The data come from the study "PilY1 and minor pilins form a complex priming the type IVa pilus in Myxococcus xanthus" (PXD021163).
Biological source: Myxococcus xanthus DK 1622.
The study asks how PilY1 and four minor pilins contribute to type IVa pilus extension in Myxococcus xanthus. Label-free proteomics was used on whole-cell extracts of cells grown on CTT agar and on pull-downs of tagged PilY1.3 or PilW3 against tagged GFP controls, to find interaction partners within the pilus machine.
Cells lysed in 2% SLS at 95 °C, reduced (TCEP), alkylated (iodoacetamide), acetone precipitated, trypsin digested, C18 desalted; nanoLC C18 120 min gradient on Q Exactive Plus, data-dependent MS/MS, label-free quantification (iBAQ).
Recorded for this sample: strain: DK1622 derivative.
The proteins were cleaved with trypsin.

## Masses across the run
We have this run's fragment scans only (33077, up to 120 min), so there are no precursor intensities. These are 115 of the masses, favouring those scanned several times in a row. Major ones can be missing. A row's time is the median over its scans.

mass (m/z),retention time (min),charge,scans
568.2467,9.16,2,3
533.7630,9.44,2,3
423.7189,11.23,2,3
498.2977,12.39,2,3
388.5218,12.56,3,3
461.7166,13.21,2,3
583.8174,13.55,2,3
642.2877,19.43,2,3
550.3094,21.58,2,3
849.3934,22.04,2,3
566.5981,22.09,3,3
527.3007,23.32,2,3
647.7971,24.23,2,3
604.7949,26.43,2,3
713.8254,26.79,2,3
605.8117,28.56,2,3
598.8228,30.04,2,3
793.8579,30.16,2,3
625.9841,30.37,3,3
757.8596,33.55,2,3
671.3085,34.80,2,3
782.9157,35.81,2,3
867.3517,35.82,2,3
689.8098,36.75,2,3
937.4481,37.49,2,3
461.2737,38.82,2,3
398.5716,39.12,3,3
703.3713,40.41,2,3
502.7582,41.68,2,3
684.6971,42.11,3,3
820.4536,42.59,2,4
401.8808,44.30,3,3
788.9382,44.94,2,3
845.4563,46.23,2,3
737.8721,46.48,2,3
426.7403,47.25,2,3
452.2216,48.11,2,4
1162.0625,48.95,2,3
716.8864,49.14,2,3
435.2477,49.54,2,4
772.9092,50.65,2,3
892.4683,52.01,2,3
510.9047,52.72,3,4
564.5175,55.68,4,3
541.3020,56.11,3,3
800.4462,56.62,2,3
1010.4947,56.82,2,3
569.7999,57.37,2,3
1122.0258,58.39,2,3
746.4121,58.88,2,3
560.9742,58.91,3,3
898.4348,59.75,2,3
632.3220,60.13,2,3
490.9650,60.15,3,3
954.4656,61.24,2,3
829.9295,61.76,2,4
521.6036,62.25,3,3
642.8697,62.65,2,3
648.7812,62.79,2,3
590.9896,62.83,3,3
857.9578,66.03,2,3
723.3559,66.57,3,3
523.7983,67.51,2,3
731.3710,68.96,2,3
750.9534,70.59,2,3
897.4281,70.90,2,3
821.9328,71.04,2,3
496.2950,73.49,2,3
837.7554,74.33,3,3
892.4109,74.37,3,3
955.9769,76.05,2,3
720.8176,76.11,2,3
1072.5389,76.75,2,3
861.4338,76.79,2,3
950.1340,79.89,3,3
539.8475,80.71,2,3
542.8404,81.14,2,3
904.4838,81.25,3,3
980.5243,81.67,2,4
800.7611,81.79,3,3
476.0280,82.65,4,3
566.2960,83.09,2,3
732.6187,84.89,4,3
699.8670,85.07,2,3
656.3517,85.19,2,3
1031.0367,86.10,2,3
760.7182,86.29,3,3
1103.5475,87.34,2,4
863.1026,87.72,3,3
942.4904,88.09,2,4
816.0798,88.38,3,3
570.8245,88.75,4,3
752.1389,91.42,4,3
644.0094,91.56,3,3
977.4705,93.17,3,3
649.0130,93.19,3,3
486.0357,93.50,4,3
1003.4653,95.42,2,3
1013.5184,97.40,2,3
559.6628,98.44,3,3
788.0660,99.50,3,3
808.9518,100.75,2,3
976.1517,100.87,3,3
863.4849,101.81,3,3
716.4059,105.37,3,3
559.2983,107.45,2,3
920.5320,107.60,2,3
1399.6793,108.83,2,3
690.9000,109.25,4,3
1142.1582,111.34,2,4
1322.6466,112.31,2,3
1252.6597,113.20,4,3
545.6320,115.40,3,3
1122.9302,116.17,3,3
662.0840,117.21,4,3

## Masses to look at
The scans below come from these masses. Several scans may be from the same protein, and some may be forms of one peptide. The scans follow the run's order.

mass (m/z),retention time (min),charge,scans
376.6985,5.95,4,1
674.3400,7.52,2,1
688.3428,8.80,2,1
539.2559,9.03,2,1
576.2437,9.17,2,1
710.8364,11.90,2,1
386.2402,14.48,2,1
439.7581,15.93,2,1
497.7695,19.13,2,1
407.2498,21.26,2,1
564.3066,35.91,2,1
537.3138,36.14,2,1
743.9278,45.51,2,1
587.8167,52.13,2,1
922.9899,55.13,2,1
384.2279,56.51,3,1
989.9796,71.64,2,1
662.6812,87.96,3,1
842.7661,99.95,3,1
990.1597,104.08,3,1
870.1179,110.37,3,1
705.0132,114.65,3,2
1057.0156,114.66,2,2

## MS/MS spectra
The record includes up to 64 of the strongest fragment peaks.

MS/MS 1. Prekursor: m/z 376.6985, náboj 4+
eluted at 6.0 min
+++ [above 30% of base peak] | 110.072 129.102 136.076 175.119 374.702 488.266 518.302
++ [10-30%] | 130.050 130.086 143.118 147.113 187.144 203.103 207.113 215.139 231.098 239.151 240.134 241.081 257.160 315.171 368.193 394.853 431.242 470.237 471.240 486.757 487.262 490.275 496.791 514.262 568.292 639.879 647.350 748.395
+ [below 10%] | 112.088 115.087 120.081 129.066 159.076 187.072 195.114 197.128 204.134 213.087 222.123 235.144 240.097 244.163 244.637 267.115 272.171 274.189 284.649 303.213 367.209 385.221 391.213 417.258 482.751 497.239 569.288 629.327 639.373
Suggested sequence: KQQEELTETNKR
Confidence in the match: confident, 99%
Annotation: 112.088 = immonium R-NH3, 120.081 = b2-H2O^2, 175.119 = y1, 239.151 = b2-H2O, 240.134 = b2-NH3, 257.160 = b2, 303.213 = y2, 315.171 = y5-H2O^2, 367.209 = b3-H2O, 368.193 = b3-NH3, 374.702 = y6^2, 385.221 = b3, 417.258 = y3, 431.242 = y7^2, 486.757 = y8-H2O^2, 497.239 = b4-NH3, 514.262 = b4, 518.302 = y4, 647.350 = y5, 748.395 = y6

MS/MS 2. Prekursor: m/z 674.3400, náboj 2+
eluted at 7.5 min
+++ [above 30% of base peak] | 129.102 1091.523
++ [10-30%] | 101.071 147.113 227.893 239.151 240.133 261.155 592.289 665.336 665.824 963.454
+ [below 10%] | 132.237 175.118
Relative to scan 1, the neutral mass is about 156.10 Da lighter. Moved by the same mass: scan 1's y2 to 147.113 (y1 here), y3 to 261.155 (y2 here), y6 to 592.289 (y5 here).
Suggested sequence: KQQEELTETNK
Confidence in the match: confident, 99%
Annotation: 101.071 = immonium Q, 129.102 = y1-H2O, 147.113 = y1, 239.151 = b2-H2O, 240.133 = b2-NH3, 261.155 = y2, 592.289 = y5, 665.336 = p-H2O^2, 665.824 = p-NH3^2, 963.454 = y8, 1091.523 = y9

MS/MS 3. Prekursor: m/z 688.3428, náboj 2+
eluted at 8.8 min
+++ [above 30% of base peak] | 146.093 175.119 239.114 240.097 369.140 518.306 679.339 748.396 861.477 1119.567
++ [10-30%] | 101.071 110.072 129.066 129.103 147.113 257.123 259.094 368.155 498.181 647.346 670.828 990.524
Against scan 1, this peptide measures about 128.09 Da lighter. Shared peaks include that scan's y1, y4, y5 and y6. Moved by the same mass: that scan's b3 to 257.123 (b2 here).
Suggested sequence: QQEELTETNKR
Confidence in the match: confident, 99%
Annotation: 101.071 = a1, 175.119 = y1, 239.114 = b2-H2O, 240.097 = b2-NH3, 257.123 = b2, 259.094 = int(EE), 368.155 = b3-H2O, 369.140 = b3-NH3, 498.181 = b4-NH3, 518.306 = y4, 647.346 = y5, 679.339 = p-H2O^2, 748.396 = y6, 861.477 = y7, 990.524 = y8, 1119.567 = y9

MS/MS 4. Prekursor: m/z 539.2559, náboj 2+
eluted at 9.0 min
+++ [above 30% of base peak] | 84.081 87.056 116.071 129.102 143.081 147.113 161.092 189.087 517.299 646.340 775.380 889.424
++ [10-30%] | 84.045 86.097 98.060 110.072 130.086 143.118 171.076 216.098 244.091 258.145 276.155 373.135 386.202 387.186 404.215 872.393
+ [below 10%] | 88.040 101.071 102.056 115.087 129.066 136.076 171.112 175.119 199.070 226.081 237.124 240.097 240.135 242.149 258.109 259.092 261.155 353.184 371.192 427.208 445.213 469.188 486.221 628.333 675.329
Suggested sequence: STNEELQEK
Confidence in the match: confident, 99%
Annotation: 84.045 = immonium E-H2O, 84.081 = immonium K-NH3, 86.097 = immonium L/I, 87.056 = immonium N, 101.071 = immonium Q, 102.056 = immonium E, 129.102 = y1-H2O, 130.086 = y1-NH3, 147.113 = y1, 161.092 = a2, 171.076 = b2-H2O, 189.087 = b2, 216.098 = int(TN), 226.081 = int(NE-H2O), 240.097 = int(QE-H2O), 242.149 = int(LQ), 244.091 = int(NE), 258.109 = int(QE), 258.145 = y2-H2O, 259.092 = int(EE), 276.155 = y2, 353.184 = int(ELQ-H2O), 371.192 = int(ELQ), 373.135 = int(NEE), 386.202 = y3-H2O, 387.186 = y3-NH3, 404.215 = y3, 445.213 = y7^2, 486.221 = int(NEEL), 517.299 = y4, 628.333 = y5-H2O, 646.340 = y5, 775.380 = y6, 872.393 = y7-NH3, 889.424 = y7

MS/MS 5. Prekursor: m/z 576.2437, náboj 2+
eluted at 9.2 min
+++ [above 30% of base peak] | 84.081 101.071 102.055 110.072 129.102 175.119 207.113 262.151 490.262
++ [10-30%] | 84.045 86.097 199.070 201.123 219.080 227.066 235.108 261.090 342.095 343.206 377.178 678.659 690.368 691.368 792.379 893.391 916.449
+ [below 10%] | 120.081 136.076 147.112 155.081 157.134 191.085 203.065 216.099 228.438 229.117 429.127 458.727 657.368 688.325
Suggested sequence: EDDSQSLDSR
Confidence in the match: confident, 99%
Annotation: 84.045 = immonium E-H2O, 86.097 = immonium L/I, 101.071 = immonium Q, 102.055 = a1, 175.119 = y1, 227.066 = b2-H2O, 262.151 = y2, 342.095 = b3-H2O, 377.178 = y3, 429.127 = b4-H2O, 490.262 = y4, 688.325 = y6-NH3, 792.379 = y7

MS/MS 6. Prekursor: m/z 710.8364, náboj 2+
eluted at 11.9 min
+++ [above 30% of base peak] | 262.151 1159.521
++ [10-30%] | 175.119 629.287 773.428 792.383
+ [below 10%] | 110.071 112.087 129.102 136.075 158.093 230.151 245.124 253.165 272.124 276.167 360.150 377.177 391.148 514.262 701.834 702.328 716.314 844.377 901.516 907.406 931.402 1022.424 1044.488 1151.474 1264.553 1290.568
Relative to scan 5, the neutral mass is about 269.19 Da heavier. Recurring here: that scan's y1, y2, y3 and y7.
Suggested sequence: IREDDSQSLDSR
Confidence in the match: confident, 99%
Annotation: 112.087 = immonium R-NH3, 158.093 = y1-NH3, 175.119 = y1, 245.124 = y2-NH3, 253.165 = b2-NH3, 262.151 = y2, 360.150 = y3-NH3, 377.177 = y3, 514.262 = b4, 629.287 = b5, 701.834 = p-H2O^2, 702.328 = p-NH3^2, 716.314 = b6, 792.383 = y7, 844.377 = b7, 907.406 = y8, 931.402 = b8, 1022.424 = y9, 1044.488 = b9, 1151.474 = y10, 1159.521 = b10, 1290.568 = y11-NH3

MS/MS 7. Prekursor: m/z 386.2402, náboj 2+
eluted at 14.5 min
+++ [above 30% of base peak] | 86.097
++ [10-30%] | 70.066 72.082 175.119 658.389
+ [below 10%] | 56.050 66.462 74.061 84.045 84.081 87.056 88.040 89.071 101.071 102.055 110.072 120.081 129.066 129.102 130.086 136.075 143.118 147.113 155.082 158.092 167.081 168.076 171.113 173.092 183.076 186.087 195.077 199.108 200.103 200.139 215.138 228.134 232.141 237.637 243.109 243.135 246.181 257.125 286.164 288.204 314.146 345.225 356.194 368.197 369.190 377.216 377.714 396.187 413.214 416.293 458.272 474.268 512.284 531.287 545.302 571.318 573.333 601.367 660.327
Suggested sequence: LGGQAVVK
Confidence in the match: confident, 99%
Annotation: 72.082 = immonium V, 84.045 = immonium Q-NH3, 84.081 = immonium K-NH3, 86.097 = immonium L/I, 101.071 = immonium Q, 129.102 = y1-H2O, 130.086 = y1-NH3, 143.118 = a2, 147.113 = y1, 158.092 = int(GQ-CO), 171.113 = b2, 186.087 = int(GQ), 200.103 = int(QA), 200.139 = a3, 228.134 = b3, 243.109 = int(GGQ), 246.181 = y2, 257.125 = int(GQA), 314.146 = int(GGQA), 356.194 = b4, 601.367 = y6, 658.389 = y7

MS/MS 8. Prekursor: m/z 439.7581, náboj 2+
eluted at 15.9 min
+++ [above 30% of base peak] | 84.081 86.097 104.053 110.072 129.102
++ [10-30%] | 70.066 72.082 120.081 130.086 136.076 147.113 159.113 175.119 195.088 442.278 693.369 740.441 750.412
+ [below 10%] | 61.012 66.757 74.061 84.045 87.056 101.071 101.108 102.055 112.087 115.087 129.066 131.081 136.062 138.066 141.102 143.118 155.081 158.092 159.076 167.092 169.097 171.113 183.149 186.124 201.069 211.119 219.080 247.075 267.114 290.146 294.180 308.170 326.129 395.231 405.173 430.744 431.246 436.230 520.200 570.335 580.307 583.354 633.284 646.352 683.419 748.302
Suggested sequence: KGLANTFK
Confidence in the match: confident, 99%
Annotation: 74.061 = immonium T, 84.081 = immonium K-NH3, 86.097 = immonium L/I, 87.056 = immonium N, 101.108 = a1, 120.081 = immonium F, 129.102 = y1-H2O, 130.086 = y1-NH3, 147.113 = y1, 169.097 = b2-NH3, 186.124 = b2, 294.180 = y2, 395.231 = y3, 431.246 = p-NH3^2, 580.307 = y5, 750.412 = y7

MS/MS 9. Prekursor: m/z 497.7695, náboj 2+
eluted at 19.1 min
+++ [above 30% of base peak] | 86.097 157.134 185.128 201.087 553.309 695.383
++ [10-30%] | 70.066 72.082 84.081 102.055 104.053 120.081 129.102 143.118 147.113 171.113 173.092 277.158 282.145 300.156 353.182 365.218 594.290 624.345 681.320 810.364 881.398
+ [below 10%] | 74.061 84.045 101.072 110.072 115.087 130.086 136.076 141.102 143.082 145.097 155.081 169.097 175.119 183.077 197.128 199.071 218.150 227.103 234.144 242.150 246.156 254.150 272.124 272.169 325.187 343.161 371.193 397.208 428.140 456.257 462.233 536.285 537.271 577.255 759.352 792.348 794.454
Suggested sequence: EAVAAPPSPR
Confidence in the match: confident, 99%
Annotation: 70.066 = immonium P, 72.082 = immonium V, 84.045 = immonium E-H2O, 102.055 = a1, 115.087 = int(AA-CO), 141.102 = int(AP-CO), 143.082 = int(AA), 143.118 = int(AV-CO), 169.097 = int(AP), 171.113 = int(AV), 173.092 = a2, 175.119 = y1, 183.077 = b2-H2O, 201.087 = b2, 242.150 = int(AVA), 272.169 = y2, 277.158 = y5^2, 282.145 = b3-H2O, 300.156 = b3, 353.182 = b4-H2O, 371.193 = b4, 456.257 = y4, 536.285 = y5-NH3, 553.309 = y5, 624.345 = y6, 695.383 = y7, 794.454 = y8

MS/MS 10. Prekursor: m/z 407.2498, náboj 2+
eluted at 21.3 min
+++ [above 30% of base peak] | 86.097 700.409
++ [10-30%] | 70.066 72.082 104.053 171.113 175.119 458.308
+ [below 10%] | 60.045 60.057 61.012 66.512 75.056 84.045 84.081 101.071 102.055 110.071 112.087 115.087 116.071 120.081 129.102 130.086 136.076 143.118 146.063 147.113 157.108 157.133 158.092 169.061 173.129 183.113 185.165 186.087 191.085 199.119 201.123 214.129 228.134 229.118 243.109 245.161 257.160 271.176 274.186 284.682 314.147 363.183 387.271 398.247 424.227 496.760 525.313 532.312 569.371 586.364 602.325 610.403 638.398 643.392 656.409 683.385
Suggested sequence: LGGQAIVR
Confidence in the match: confident, 99%
Annotation: 72.082 = immonium V, 84.045 = immonium Q-NH3, 86.097 = immonium L/I, 101.071 = immonium Q, 112.087 = immonium R-NH3, 143.118 = a2, 157.108 = y1-H2O, 158.092 = y1-NH3, 171.113 = b2, 175.119 = y1, 186.087 = int(GQ), 228.134 = b3, 243.109 = int(GGQ), 257.160 = y2-NH3, 274.186 = y2, 314.147 = int(GGQA), 387.271 = y3, 398.247 = p-H2O^2, 458.308 = y4, 586.364 = y5, 643.392 = y6, 683.385 = y7-NH3, 700.409 = y7

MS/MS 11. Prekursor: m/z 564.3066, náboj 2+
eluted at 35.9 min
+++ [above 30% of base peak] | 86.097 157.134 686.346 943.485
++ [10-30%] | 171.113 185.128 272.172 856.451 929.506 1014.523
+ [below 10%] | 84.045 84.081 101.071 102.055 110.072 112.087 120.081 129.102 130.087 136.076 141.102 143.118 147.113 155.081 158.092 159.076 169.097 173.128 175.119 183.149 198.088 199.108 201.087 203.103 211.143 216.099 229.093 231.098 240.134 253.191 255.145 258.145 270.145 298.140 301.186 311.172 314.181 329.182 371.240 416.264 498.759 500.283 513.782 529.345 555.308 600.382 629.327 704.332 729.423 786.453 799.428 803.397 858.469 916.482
Suggested sequence: IASGLGEEVPR
Confidence in the match: confident, 99%
Annotation: 84.045 = immonium E-H2O, 86.097 = immonium L/I, 102.055 = immonium E, 112.087 = immonium R-NH3, 143.118 = int(GL-CO), 157.134 = a2, 158.092 = y1-NH3, 159.076 = int(AS), 171.113 = int(GL), 175.119 = y1, 185.128 = b2, 198.088 = int(ASG-H2O), 216.099 = int(ASG), 240.134 = int(SGL-H2O), 255.145 = y2-NH3, 258.145 = int(SGL), 272.172 = y2, 301.186 = a4, 311.172 = b4-H2O, 329.182 = b4, 371.240 = y3, 498.759 = y10-H2O^2, 500.283 = y4, 629.327 = y5, 686.346 = y6, 799.428 = y7, 943.485 = y9, 1014.523 = y10

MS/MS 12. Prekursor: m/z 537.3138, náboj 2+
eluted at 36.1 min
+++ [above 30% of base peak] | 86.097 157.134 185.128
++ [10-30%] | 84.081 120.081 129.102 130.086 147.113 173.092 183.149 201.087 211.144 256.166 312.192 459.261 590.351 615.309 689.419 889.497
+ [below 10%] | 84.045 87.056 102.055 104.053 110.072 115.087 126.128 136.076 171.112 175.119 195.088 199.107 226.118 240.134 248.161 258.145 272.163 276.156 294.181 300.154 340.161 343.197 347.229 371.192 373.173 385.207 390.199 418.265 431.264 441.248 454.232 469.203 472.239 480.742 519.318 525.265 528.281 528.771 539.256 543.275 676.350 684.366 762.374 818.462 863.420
Suggested sequence: AIAEVATAVTK
Confidence in the match: confident, 99%
Annotation: 84.045 = immonium E-H2O, 84.081 = immonium K-NH3, 86.097 = immonium L/I, 102.055 = immonium E, 129.102 = y1-H2O, 130.086 = y1-NH3, 147.113 = y1, 157.134 = a2, 171.112 = int(VA), 173.092 = int(AT), 185.128 = b2, 201.087 = int(AE), 248.161 = y2, 256.166 = b3, 272.163 = int(VAT), 300.154 = int(AEV), 343.197 = int(VATA), 347.229 = y3, 371.192 = int(AEVA), 385.207 = b4, 418.265 = y4, 519.318 = y5, 590.351 = y6, 689.419 = y7, 818.462 = y8, 889.497 = y9

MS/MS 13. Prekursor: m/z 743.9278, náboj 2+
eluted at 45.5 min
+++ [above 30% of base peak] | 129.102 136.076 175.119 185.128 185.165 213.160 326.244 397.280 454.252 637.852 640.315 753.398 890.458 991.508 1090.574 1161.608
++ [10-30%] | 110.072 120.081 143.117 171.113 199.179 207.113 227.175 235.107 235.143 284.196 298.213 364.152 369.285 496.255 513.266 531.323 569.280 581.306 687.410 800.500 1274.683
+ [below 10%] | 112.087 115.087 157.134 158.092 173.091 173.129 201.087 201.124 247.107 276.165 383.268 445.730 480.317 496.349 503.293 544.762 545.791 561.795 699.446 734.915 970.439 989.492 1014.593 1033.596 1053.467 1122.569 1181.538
Suggested sequence: VLLAVTHLADHAAR
Confidence in the match: confident, 99%
Annotation: 110.072 = immonium H, 112.087 = immonium R-NH3, 143.117 = int(AV-CO), 157.134 = int(LA-CO), 158.092 = y1-NH3, 171.113 = int(AV), 173.129 = int(VT-CO), 175.119 = y1, 185.128 = int(LA), 185.165 = a2, 199.179 = int(LL-CO), 201.124 = int(VT), 213.160 = b2, 227.175 = int(LL), 284.196 = int(LAV), 298.213 = int(LLA), 326.244 = b3, 369.285 = a4, 397.280 = b4, 445.730 = y8^2, 454.252 = y4, 496.255 = y9^2, 496.349 = b5, 545.791 = y10^2, 569.280 = y5, 581.306 = y11^2, 637.852 = y12^2, 640.315 = y6, 734.915 = p-H2O^2, 753.398 = y7, 890.458 = y8, 991.508 = y9, 1033.596 = b10, 1090.574 = y10, 1161.608 = y11, 1274.683 = y12

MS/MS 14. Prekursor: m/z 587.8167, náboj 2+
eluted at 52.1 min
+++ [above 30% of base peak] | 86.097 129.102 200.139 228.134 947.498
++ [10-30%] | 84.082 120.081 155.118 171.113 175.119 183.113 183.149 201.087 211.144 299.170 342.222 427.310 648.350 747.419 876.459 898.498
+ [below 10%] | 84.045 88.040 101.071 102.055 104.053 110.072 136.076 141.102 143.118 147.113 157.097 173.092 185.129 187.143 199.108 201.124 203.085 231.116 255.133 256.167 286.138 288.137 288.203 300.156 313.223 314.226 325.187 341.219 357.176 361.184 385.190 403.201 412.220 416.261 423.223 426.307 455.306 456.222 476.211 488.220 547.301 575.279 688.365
Suggested sequence: NIAEVTMAVAR
Confidence in the match: confident, 99%
Annotation: 84.045 = immonium E-H2O, 86.097 = immonium L/I, 102.055 = immonium E, 104.053 = immonium M, 143.118 = int(AV-CO), 171.113 = int(AV), 173.092 = int(AE-CO), 175.119 = y1, 183.113 = int(VT-H2O), 185.129 = int(IA), 200.139 = a2, 201.087 = int(AE), 201.124 = int(VT), 203.085 = int(MA), 228.134 = b2, 299.170 = b3, 300.156 = int(AEV), 403.201 = int(VTMA), 416.261 = y4, 547.301 = y5, 648.350 = y6, 747.419 = y7, 876.459 = y8, 947.498 = y9

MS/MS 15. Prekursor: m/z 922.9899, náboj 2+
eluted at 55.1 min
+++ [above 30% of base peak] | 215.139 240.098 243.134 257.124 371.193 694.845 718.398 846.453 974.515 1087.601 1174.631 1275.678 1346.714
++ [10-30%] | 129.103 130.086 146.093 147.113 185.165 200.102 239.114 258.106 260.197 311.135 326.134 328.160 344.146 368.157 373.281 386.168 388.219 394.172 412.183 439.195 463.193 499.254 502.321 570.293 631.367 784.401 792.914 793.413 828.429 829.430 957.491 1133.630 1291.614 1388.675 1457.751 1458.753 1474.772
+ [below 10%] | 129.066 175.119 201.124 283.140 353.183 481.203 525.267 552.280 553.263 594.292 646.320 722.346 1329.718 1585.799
Suggested sequence: LEQQATSLQQSEELLK
Confidence in the match: fairly confident, 90%
Annotation: 129.103 = y1-H2O, 130.086 = y1-NH3, 147.113 = y1, 200.102 = int(QA), 201.124 = int(SL), 215.139 = a2, 240.098 = int(EQ-H2O), 243.134 = b2, 257.124 = int(QQ), 258.106 = int(EQ), 260.197 = y2, 328.160 = int(QQA), 353.183 = b3-H2O, 368.157 = int(EQQ-H2O), 371.193 = b3, 373.281 = y3, 386.168 = int(EQQ), 499.254 = b4, 502.321 = y4, 552.280 = b5-H2O, 553.263 = b5-NH3, 570.293 = b5, 631.367 = y5, 718.398 = y6, 792.914 = y14-H2O^2, 793.413 = y14-NH3^2, 829.430 = y7-NH3, 846.453 = y7, 957.491 = y8-NH3, 974.515 = y8, 1087.601 = y9, 1174.631 = y10, 1275.678 = y11, 1346.714 = y12, 1457.751 = y13-NH3, 1458.753 = y13-NH3+i, 1474.772 = y13

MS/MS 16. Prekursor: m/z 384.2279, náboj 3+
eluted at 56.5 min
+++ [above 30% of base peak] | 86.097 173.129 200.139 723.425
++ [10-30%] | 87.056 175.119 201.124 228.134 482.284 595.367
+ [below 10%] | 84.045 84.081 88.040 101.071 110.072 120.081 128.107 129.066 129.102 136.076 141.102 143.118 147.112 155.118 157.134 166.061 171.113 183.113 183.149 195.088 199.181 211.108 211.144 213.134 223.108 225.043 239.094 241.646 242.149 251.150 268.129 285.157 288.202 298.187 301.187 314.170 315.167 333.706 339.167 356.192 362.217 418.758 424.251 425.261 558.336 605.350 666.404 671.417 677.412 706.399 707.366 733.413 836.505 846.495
Suggested sequence: SLNLGAIGHLR
Confidence in the match: confident, 99%
Annotation: 86.097 = immonium L/I, 87.056 = immonium N, 101.071 = int(GA-CO), 110.072 = immonium H, 129.066 = int(GA), 143.118 = int(LG-CO), 171.113 = int(LG), 173.129 = a2, 175.119 = y1, 183.113 = b2-H2O, 195.088 = int(GH), 200.139 = int(LN-CO), 201.124 = b2, 213.134 = y3^2, 228.134 = int(LN), 241.646 = y4^2, 242.149 = int(LGA), 251.150 = int(HL), 285.157 = int(NLG), 288.202 = y2, 298.187 = y5^2, 315.167 = b3, 333.706 = y6^2, 356.192 = int(NLGA), 362.217 = y7^2, 418.758 = y8^2, 425.261 = y3, 482.284 = y4, 595.367 = y5, 666.404 = y6, 706.399 = y7-NH3, 723.425 = y7, 836.505 = y8

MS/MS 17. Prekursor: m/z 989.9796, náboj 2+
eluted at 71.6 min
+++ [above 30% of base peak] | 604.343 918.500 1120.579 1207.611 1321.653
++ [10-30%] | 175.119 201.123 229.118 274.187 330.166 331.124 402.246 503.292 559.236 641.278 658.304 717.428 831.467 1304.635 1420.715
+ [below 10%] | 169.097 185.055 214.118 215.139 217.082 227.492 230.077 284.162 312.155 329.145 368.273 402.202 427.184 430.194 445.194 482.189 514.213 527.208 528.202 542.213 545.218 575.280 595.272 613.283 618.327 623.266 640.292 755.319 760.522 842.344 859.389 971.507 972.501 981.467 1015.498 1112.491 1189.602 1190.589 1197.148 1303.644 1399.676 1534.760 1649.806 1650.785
Suggested sequence: DLTDNVNSMASNLTTQVR
Confidence in the match: confident, 99%
Annotation: 175.119 = y1, 201.123 = a2, 214.118 = int(NV), 215.139 = int(LT), 217.082 = int(TD), 229.118 = b2, 230.077 = int(DN), 274.187 = y2, 312.155 = b3-H2O, 329.145 = int(DNV), 330.166 = b3, 331.124 = int(TDN), 402.246 = y3, 427.184 = b4-H2O, 430.194 = int(TDNV), 445.194 = b4, 503.292 = y4, 542.213 = b5-NH3, 559.236 = b5, 604.343 = y5, 640.292 = b6-H2O, 641.278 = b6-NH3, 658.304 = b6, 717.428 = y6, 755.319 = b7-NH3, 831.467 = y7, 842.344 = b8-NH3, 859.389 = b8, 918.500 = y8, 972.501 = y9-NH3, 981.467 = p-NH3^2, 1120.579 = y10, 1189.602 = y11-H2O, 1190.589 = y11-NH3, 1207.611 = y11, 1303.644 = y12-H2O, 1304.635 = y12-NH3, 1321.653 = y12, 1420.715 = y13, 1534.760 = y14, 1649.806 = y15

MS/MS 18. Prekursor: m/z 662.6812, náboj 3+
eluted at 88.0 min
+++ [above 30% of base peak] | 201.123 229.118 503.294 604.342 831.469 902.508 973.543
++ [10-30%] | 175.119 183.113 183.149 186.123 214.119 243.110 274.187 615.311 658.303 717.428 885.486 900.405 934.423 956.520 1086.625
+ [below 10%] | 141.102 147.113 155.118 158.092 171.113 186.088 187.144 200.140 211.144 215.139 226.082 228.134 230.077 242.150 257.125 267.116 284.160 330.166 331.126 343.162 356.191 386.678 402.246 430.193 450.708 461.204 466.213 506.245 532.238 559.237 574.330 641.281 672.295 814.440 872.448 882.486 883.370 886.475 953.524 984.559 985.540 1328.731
Suggested sequence: DLTDNVNQLAANLTTQVR
Confidence in the match: confident, 99%
Annotation: 158.092 = y1-NH3, 175.119 = y1, 186.088 = int(AN), 186.123 = int(NV-CO), 187.144 = int(LT-CO), 200.140 = int(NL-CO), 201.123 = a2, 214.119 = int(NV), 215.139 = int(LT), 228.134 = int(NL), 229.118 = b2, 230.077 = int(DN), 242.150 = int(QL), 243.110 = int(NQ), 257.125 = int(AAN), 274.187 = y2, 330.166 = b3, 331.126 = int(TDN), 356.191 = int(NQL), 402.246 = y3, 430.193 = int(TDNV), 503.294 = y4, 559.237 = b5, 604.342 = y5, 641.281 = b6-NH3, 658.303 = b6, 717.428 = y6, 814.440 = y7-NH3, 831.469 = y7, 885.486 = y8-NH3, 900.405 = b8, 902.508 = y8, 956.520 = y9-NH3, 973.543 = y9, 1086.625 = y10, 1328.731 = y12

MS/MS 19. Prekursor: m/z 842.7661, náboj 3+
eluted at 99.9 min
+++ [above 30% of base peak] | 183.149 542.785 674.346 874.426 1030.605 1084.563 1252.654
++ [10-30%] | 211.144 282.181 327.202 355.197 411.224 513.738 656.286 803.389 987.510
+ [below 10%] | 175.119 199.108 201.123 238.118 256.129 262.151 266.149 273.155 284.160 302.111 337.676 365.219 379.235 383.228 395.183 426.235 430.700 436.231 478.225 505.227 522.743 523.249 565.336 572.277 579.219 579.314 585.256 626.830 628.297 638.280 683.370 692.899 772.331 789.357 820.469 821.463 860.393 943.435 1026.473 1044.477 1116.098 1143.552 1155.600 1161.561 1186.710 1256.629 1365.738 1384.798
Suggested sequence: WDYNPLATTVLPAPIAEPVSESR
Confidence in the match: confident, 99%
Annotation: 175.119 = y1, 183.149 = int(PL-CO), 201.123 = int(TV), 211.144 = int(PL), 262.151 = y2, 266.149 = int(PAP), 282.181 = int(PLA), 284.160 = int(PVS), 302.111 = b2, 337.676 = y6^2, 379.235 = int(LPAP), 383.228 = int(PLAT), 411.224 = int(PIAE), 478.225 = y4, 542.785 = y10^2, 579.219 = b4, 579.314 = int(PAPIAE), 626.830 = y12^2, 674.346 = y6, 683.370 = y13^2, 772.331 = b6-NH3, 789.357 = b6, 803.389 = y7, 860.393 = b7, 874.426 = y8, 943.435 = b8-H2O, 987.510 = y9, 1044.477 = b9-H2O, 1084.563 = y10, 1143.552 = b10-H2O, 1155.600 = y11, 1161.561 = b10, 1252.654 = y12, 1256.629 = b11-H2O, 1365.738 = y13

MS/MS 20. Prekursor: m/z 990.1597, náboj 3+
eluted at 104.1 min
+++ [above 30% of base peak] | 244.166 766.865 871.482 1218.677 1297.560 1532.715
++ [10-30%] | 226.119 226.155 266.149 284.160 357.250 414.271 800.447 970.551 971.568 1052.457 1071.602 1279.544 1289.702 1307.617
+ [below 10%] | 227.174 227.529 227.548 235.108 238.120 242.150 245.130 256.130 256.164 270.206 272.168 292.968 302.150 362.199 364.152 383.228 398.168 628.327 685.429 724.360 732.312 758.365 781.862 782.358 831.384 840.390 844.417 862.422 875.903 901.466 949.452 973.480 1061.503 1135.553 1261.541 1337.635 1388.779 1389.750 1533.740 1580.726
Suggested sequence: GGWSPDHAMLSSAPSVVAFTVADTGIGIPK
Confidence in the match: fairly confident, 90%
Annotation: 226.155 = y2-H2O, 238.120 = int(SAP-H2O), 244.166 = y2, 245.130 = int(ML), 256.130 = int(SAP), 266.149 = int(PSV-H2O), 284.160 = int(PSV), 357.250 = y3, 383.228 = int(PSVV), 414.271 = y4, 685.429 = y7, 732.312 = b15-H2O^2, 781.862 = b16-H2O^2, 782.358 = b16-H2O^2+i, 800.447 = y8, 831.384 = b17-H2O^2, 840.390 = b17^2, 871.482 = y9, 875.903 = b18^2, 949.452 = b19^2, 970.551 = y10, 1052.457 = b10, 1071.602 = y11, 1218.677 = y12, 1279.544 = b13-H2O, 1289.702 = y13, 1297.560 = b13, 1388.779 = y14, 1580.726 = b16

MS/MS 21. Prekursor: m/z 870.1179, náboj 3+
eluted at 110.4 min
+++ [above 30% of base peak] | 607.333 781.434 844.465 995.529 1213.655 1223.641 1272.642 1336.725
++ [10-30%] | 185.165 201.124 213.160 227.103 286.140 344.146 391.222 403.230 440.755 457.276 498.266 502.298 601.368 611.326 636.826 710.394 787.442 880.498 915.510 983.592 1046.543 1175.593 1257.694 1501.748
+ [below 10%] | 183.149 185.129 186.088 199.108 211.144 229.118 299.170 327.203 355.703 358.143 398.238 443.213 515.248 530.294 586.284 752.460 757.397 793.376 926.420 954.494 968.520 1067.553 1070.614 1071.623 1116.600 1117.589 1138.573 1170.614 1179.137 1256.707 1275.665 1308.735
Suggested sequence: NTRPAAVAVDLDLPEMAGWVVLDR
Confidence in the match: fairly confident, 90%
Annotation: 183.149 = int(LP-CO), 185.165 = int(VL-CO), 199.108 = int(PE-CO), 201.124 = int(DL-CO), 211.144 = int(LP), 213.160 = int(VL), 227.103 = int(PE), 229.118 = int(DL), 286.140 = int(AVD), 344.146 = int(DLD), 355.703 = b7^2, 358.143 = int(PEM), 391.222 = b8^2, 403.230 = y3, 440.755 = b9^2, 443.213 = int(VDLD), 498.266 = b10^2, 502.298 = y4, 601.368 = y5, 611.326 = b6, 636.826 = y11^2, 710.394 = b7, 781.434 = b8, 787.442 = y6, 844.465 = y7, 880.498 = b9, 915.510 = y8, 995.529 = b10, 1046.543 = y9, 1175.593 = y10, 1223.641 = b12, 1272.642 = y11, 1308.735 = a13, 1336.725 = b13

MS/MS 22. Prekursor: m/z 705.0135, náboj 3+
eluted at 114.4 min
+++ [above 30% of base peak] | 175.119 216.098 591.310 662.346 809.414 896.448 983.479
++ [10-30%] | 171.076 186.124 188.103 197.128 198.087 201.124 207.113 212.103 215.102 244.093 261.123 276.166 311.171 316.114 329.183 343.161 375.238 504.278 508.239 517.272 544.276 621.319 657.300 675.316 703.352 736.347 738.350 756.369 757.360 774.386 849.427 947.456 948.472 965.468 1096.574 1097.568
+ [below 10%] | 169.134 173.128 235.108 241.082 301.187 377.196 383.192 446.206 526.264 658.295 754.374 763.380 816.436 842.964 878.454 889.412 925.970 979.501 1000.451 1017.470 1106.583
Suggested sequence: NTINTMVDQLSSFASEVTR
Confidence in the match: confident, 99%
Annotation: 173.128 = int(LS-CO), 175.119 = y1, 188.103 = a2, 198.087 = b2-H2O, 201.124 = int(LS), 207.113 = int(SF-CO), 215.102 = int(VD), 216.098 = b2, 235.108 = int(SF), 244.093 = int(DQ), 276.166 = y2, 301.187 = a3, 311.171 = b3-H2O, 329.183 = b3, 343.161 = int(VDQ), 375.238 = y3, 446.206 = int(NTMV), 504.278 = y4, 526.264 = b5-H2O, 544.276 = b5, 591.310 = y5, 657.300 = b6-H2O, 658.295 = b6-NH3, 662.346 = y6, 675.316 = b6, 756.369 = b7-H2O, 757.360 = b7-NH3, 774.386 = b7, 809.414 = y7, 889.412 = b8, 896.448 = y8, 965.468 = y9-H2O, 983.479 = y9, 1000.451 = b9-NH3, 1017.470 = b9, 1096.574 = y10, 1097.568 = y10+i

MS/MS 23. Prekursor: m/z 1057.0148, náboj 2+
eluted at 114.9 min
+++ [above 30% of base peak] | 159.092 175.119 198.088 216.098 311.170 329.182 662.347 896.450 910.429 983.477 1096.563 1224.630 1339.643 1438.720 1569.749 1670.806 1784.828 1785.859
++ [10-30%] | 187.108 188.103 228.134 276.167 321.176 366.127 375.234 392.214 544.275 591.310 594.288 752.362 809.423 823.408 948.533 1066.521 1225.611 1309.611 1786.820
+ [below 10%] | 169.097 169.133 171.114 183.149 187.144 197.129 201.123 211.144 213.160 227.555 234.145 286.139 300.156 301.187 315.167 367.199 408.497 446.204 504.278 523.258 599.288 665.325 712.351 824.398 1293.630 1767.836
The same neutral mass as scan 22, at another charge. Recurring here: scan 22's y3, y4, y5, y6, y7, y8, y9 and y10.
Suggested sequence: NTINTMVDQLSSFASEVTR
Confidence in the match: confident, 99%
Annotation: 175.119 = y1, 188.103 = a2, 198.088 = b2-H2O, 201.123 = int(LS), 216.098 = b2, 228.134 = int(IN), 276.167 = y2, 301.187 = a3, 311.170 = b3-H2O, 329.182 = b3, 375.234 = y3, 446.204 = int(NTMV), 504.278 = y4, 544.275 = b5, 591.310 = y5, 662.347 = y6, 809.423 = y7, 896.450 = y8, 983.477 = y9, 1096.563 = y10, 1224.630 = y11, 1339.643 = y12, 1438.720 = y13, 1569.749 = y14, 1670.806 = y15, 1767.836 = y16-NH3

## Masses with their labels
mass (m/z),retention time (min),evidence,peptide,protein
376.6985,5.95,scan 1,KQQEELTETNKR,histidine kinase (Q1DEE3)
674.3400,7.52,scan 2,KQQEELTETNK,histidine kinase (Q1DEE3)
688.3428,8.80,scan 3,QQEELTETNKR,histidine kinase (Q1DEE3)
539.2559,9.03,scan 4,STNEELQEK,histidine kinase (Q1DEE3)
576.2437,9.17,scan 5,EDDSQSLDSR,histidine kinase (Q1DEE3)
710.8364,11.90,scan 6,IREDDSQSLDSR,histidine kinase (Q1DEE3)
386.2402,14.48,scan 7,LGGQAVVK,histidine kinase (Q1DEE3)
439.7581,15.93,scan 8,KGLANTFK,histidine kinase (Q1DEE3)
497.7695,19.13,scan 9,EAVAAPPSPR,histidine kinase (Q1DEE3)
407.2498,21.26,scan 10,LGGQAIVR,histidine kinase (Q1DEE3)
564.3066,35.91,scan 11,IASGLGEEVPR,histidine kinase (Q1DEE3)
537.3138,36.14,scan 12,AIAEVATAVTK,histidine kinase (Q1DEE3)
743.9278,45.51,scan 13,VLLAVTHLADHAAR,histidine kinase (Q1DEE3)
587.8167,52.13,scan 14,NIAEVTMAVAR,histidine kinase (Q1DEE3)
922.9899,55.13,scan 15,LEQQATSLQQSEELLK,histidine kinase (Q1DEE3)
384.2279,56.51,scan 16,SLNLGAIGHLR,histidine kinase (Q1DEE3)
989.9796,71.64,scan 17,DLTDNVNSMASNLTTQVR,histidine kinase (Q1DEE3)
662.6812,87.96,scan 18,DLTDNVNQLAANLTTQVR,histidine kinase (Q1DEE3)
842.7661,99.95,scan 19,WDYNPLATTVLPAPIAEPVSESR,histidine kinase (Q1DEE3)
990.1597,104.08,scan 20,GGWSPDHAMLSSAPSVVAFTVADTGIGIPK,histidine kinase (Q1DEE3)
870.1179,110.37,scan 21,NTRPAAVAVDLDLPEMAGWVVLDR,histidine kinase (Q1DEE3)
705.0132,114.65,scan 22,NTINTMVDQLSSFASEVTR,histidine kinase (Q1DEE3)
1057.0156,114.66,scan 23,NTINTMVDQLSSFASEVTR,histidine kinase (Q1DEE3)

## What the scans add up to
- Scans 1, 2, 3, 4, 5, 6, 7, 8, 9, 10, 11, 12, 13, 14, 15, 16, 17, 18, 19, 20, 21, 22 and 23: 22 peptides of histidine kinase (MXAN_0712, Q1DEE3). These scans cover residues 11-32, 528-546, 557-564, 590-600, 741-748, 848-865, 940-968, 1074-1081, 1109-1119, 1188-1215, 1223-1231, 1418-1447, 1521-1543, 1565-1578, 1605-1628 and 1652-1662 of its 1967 residues.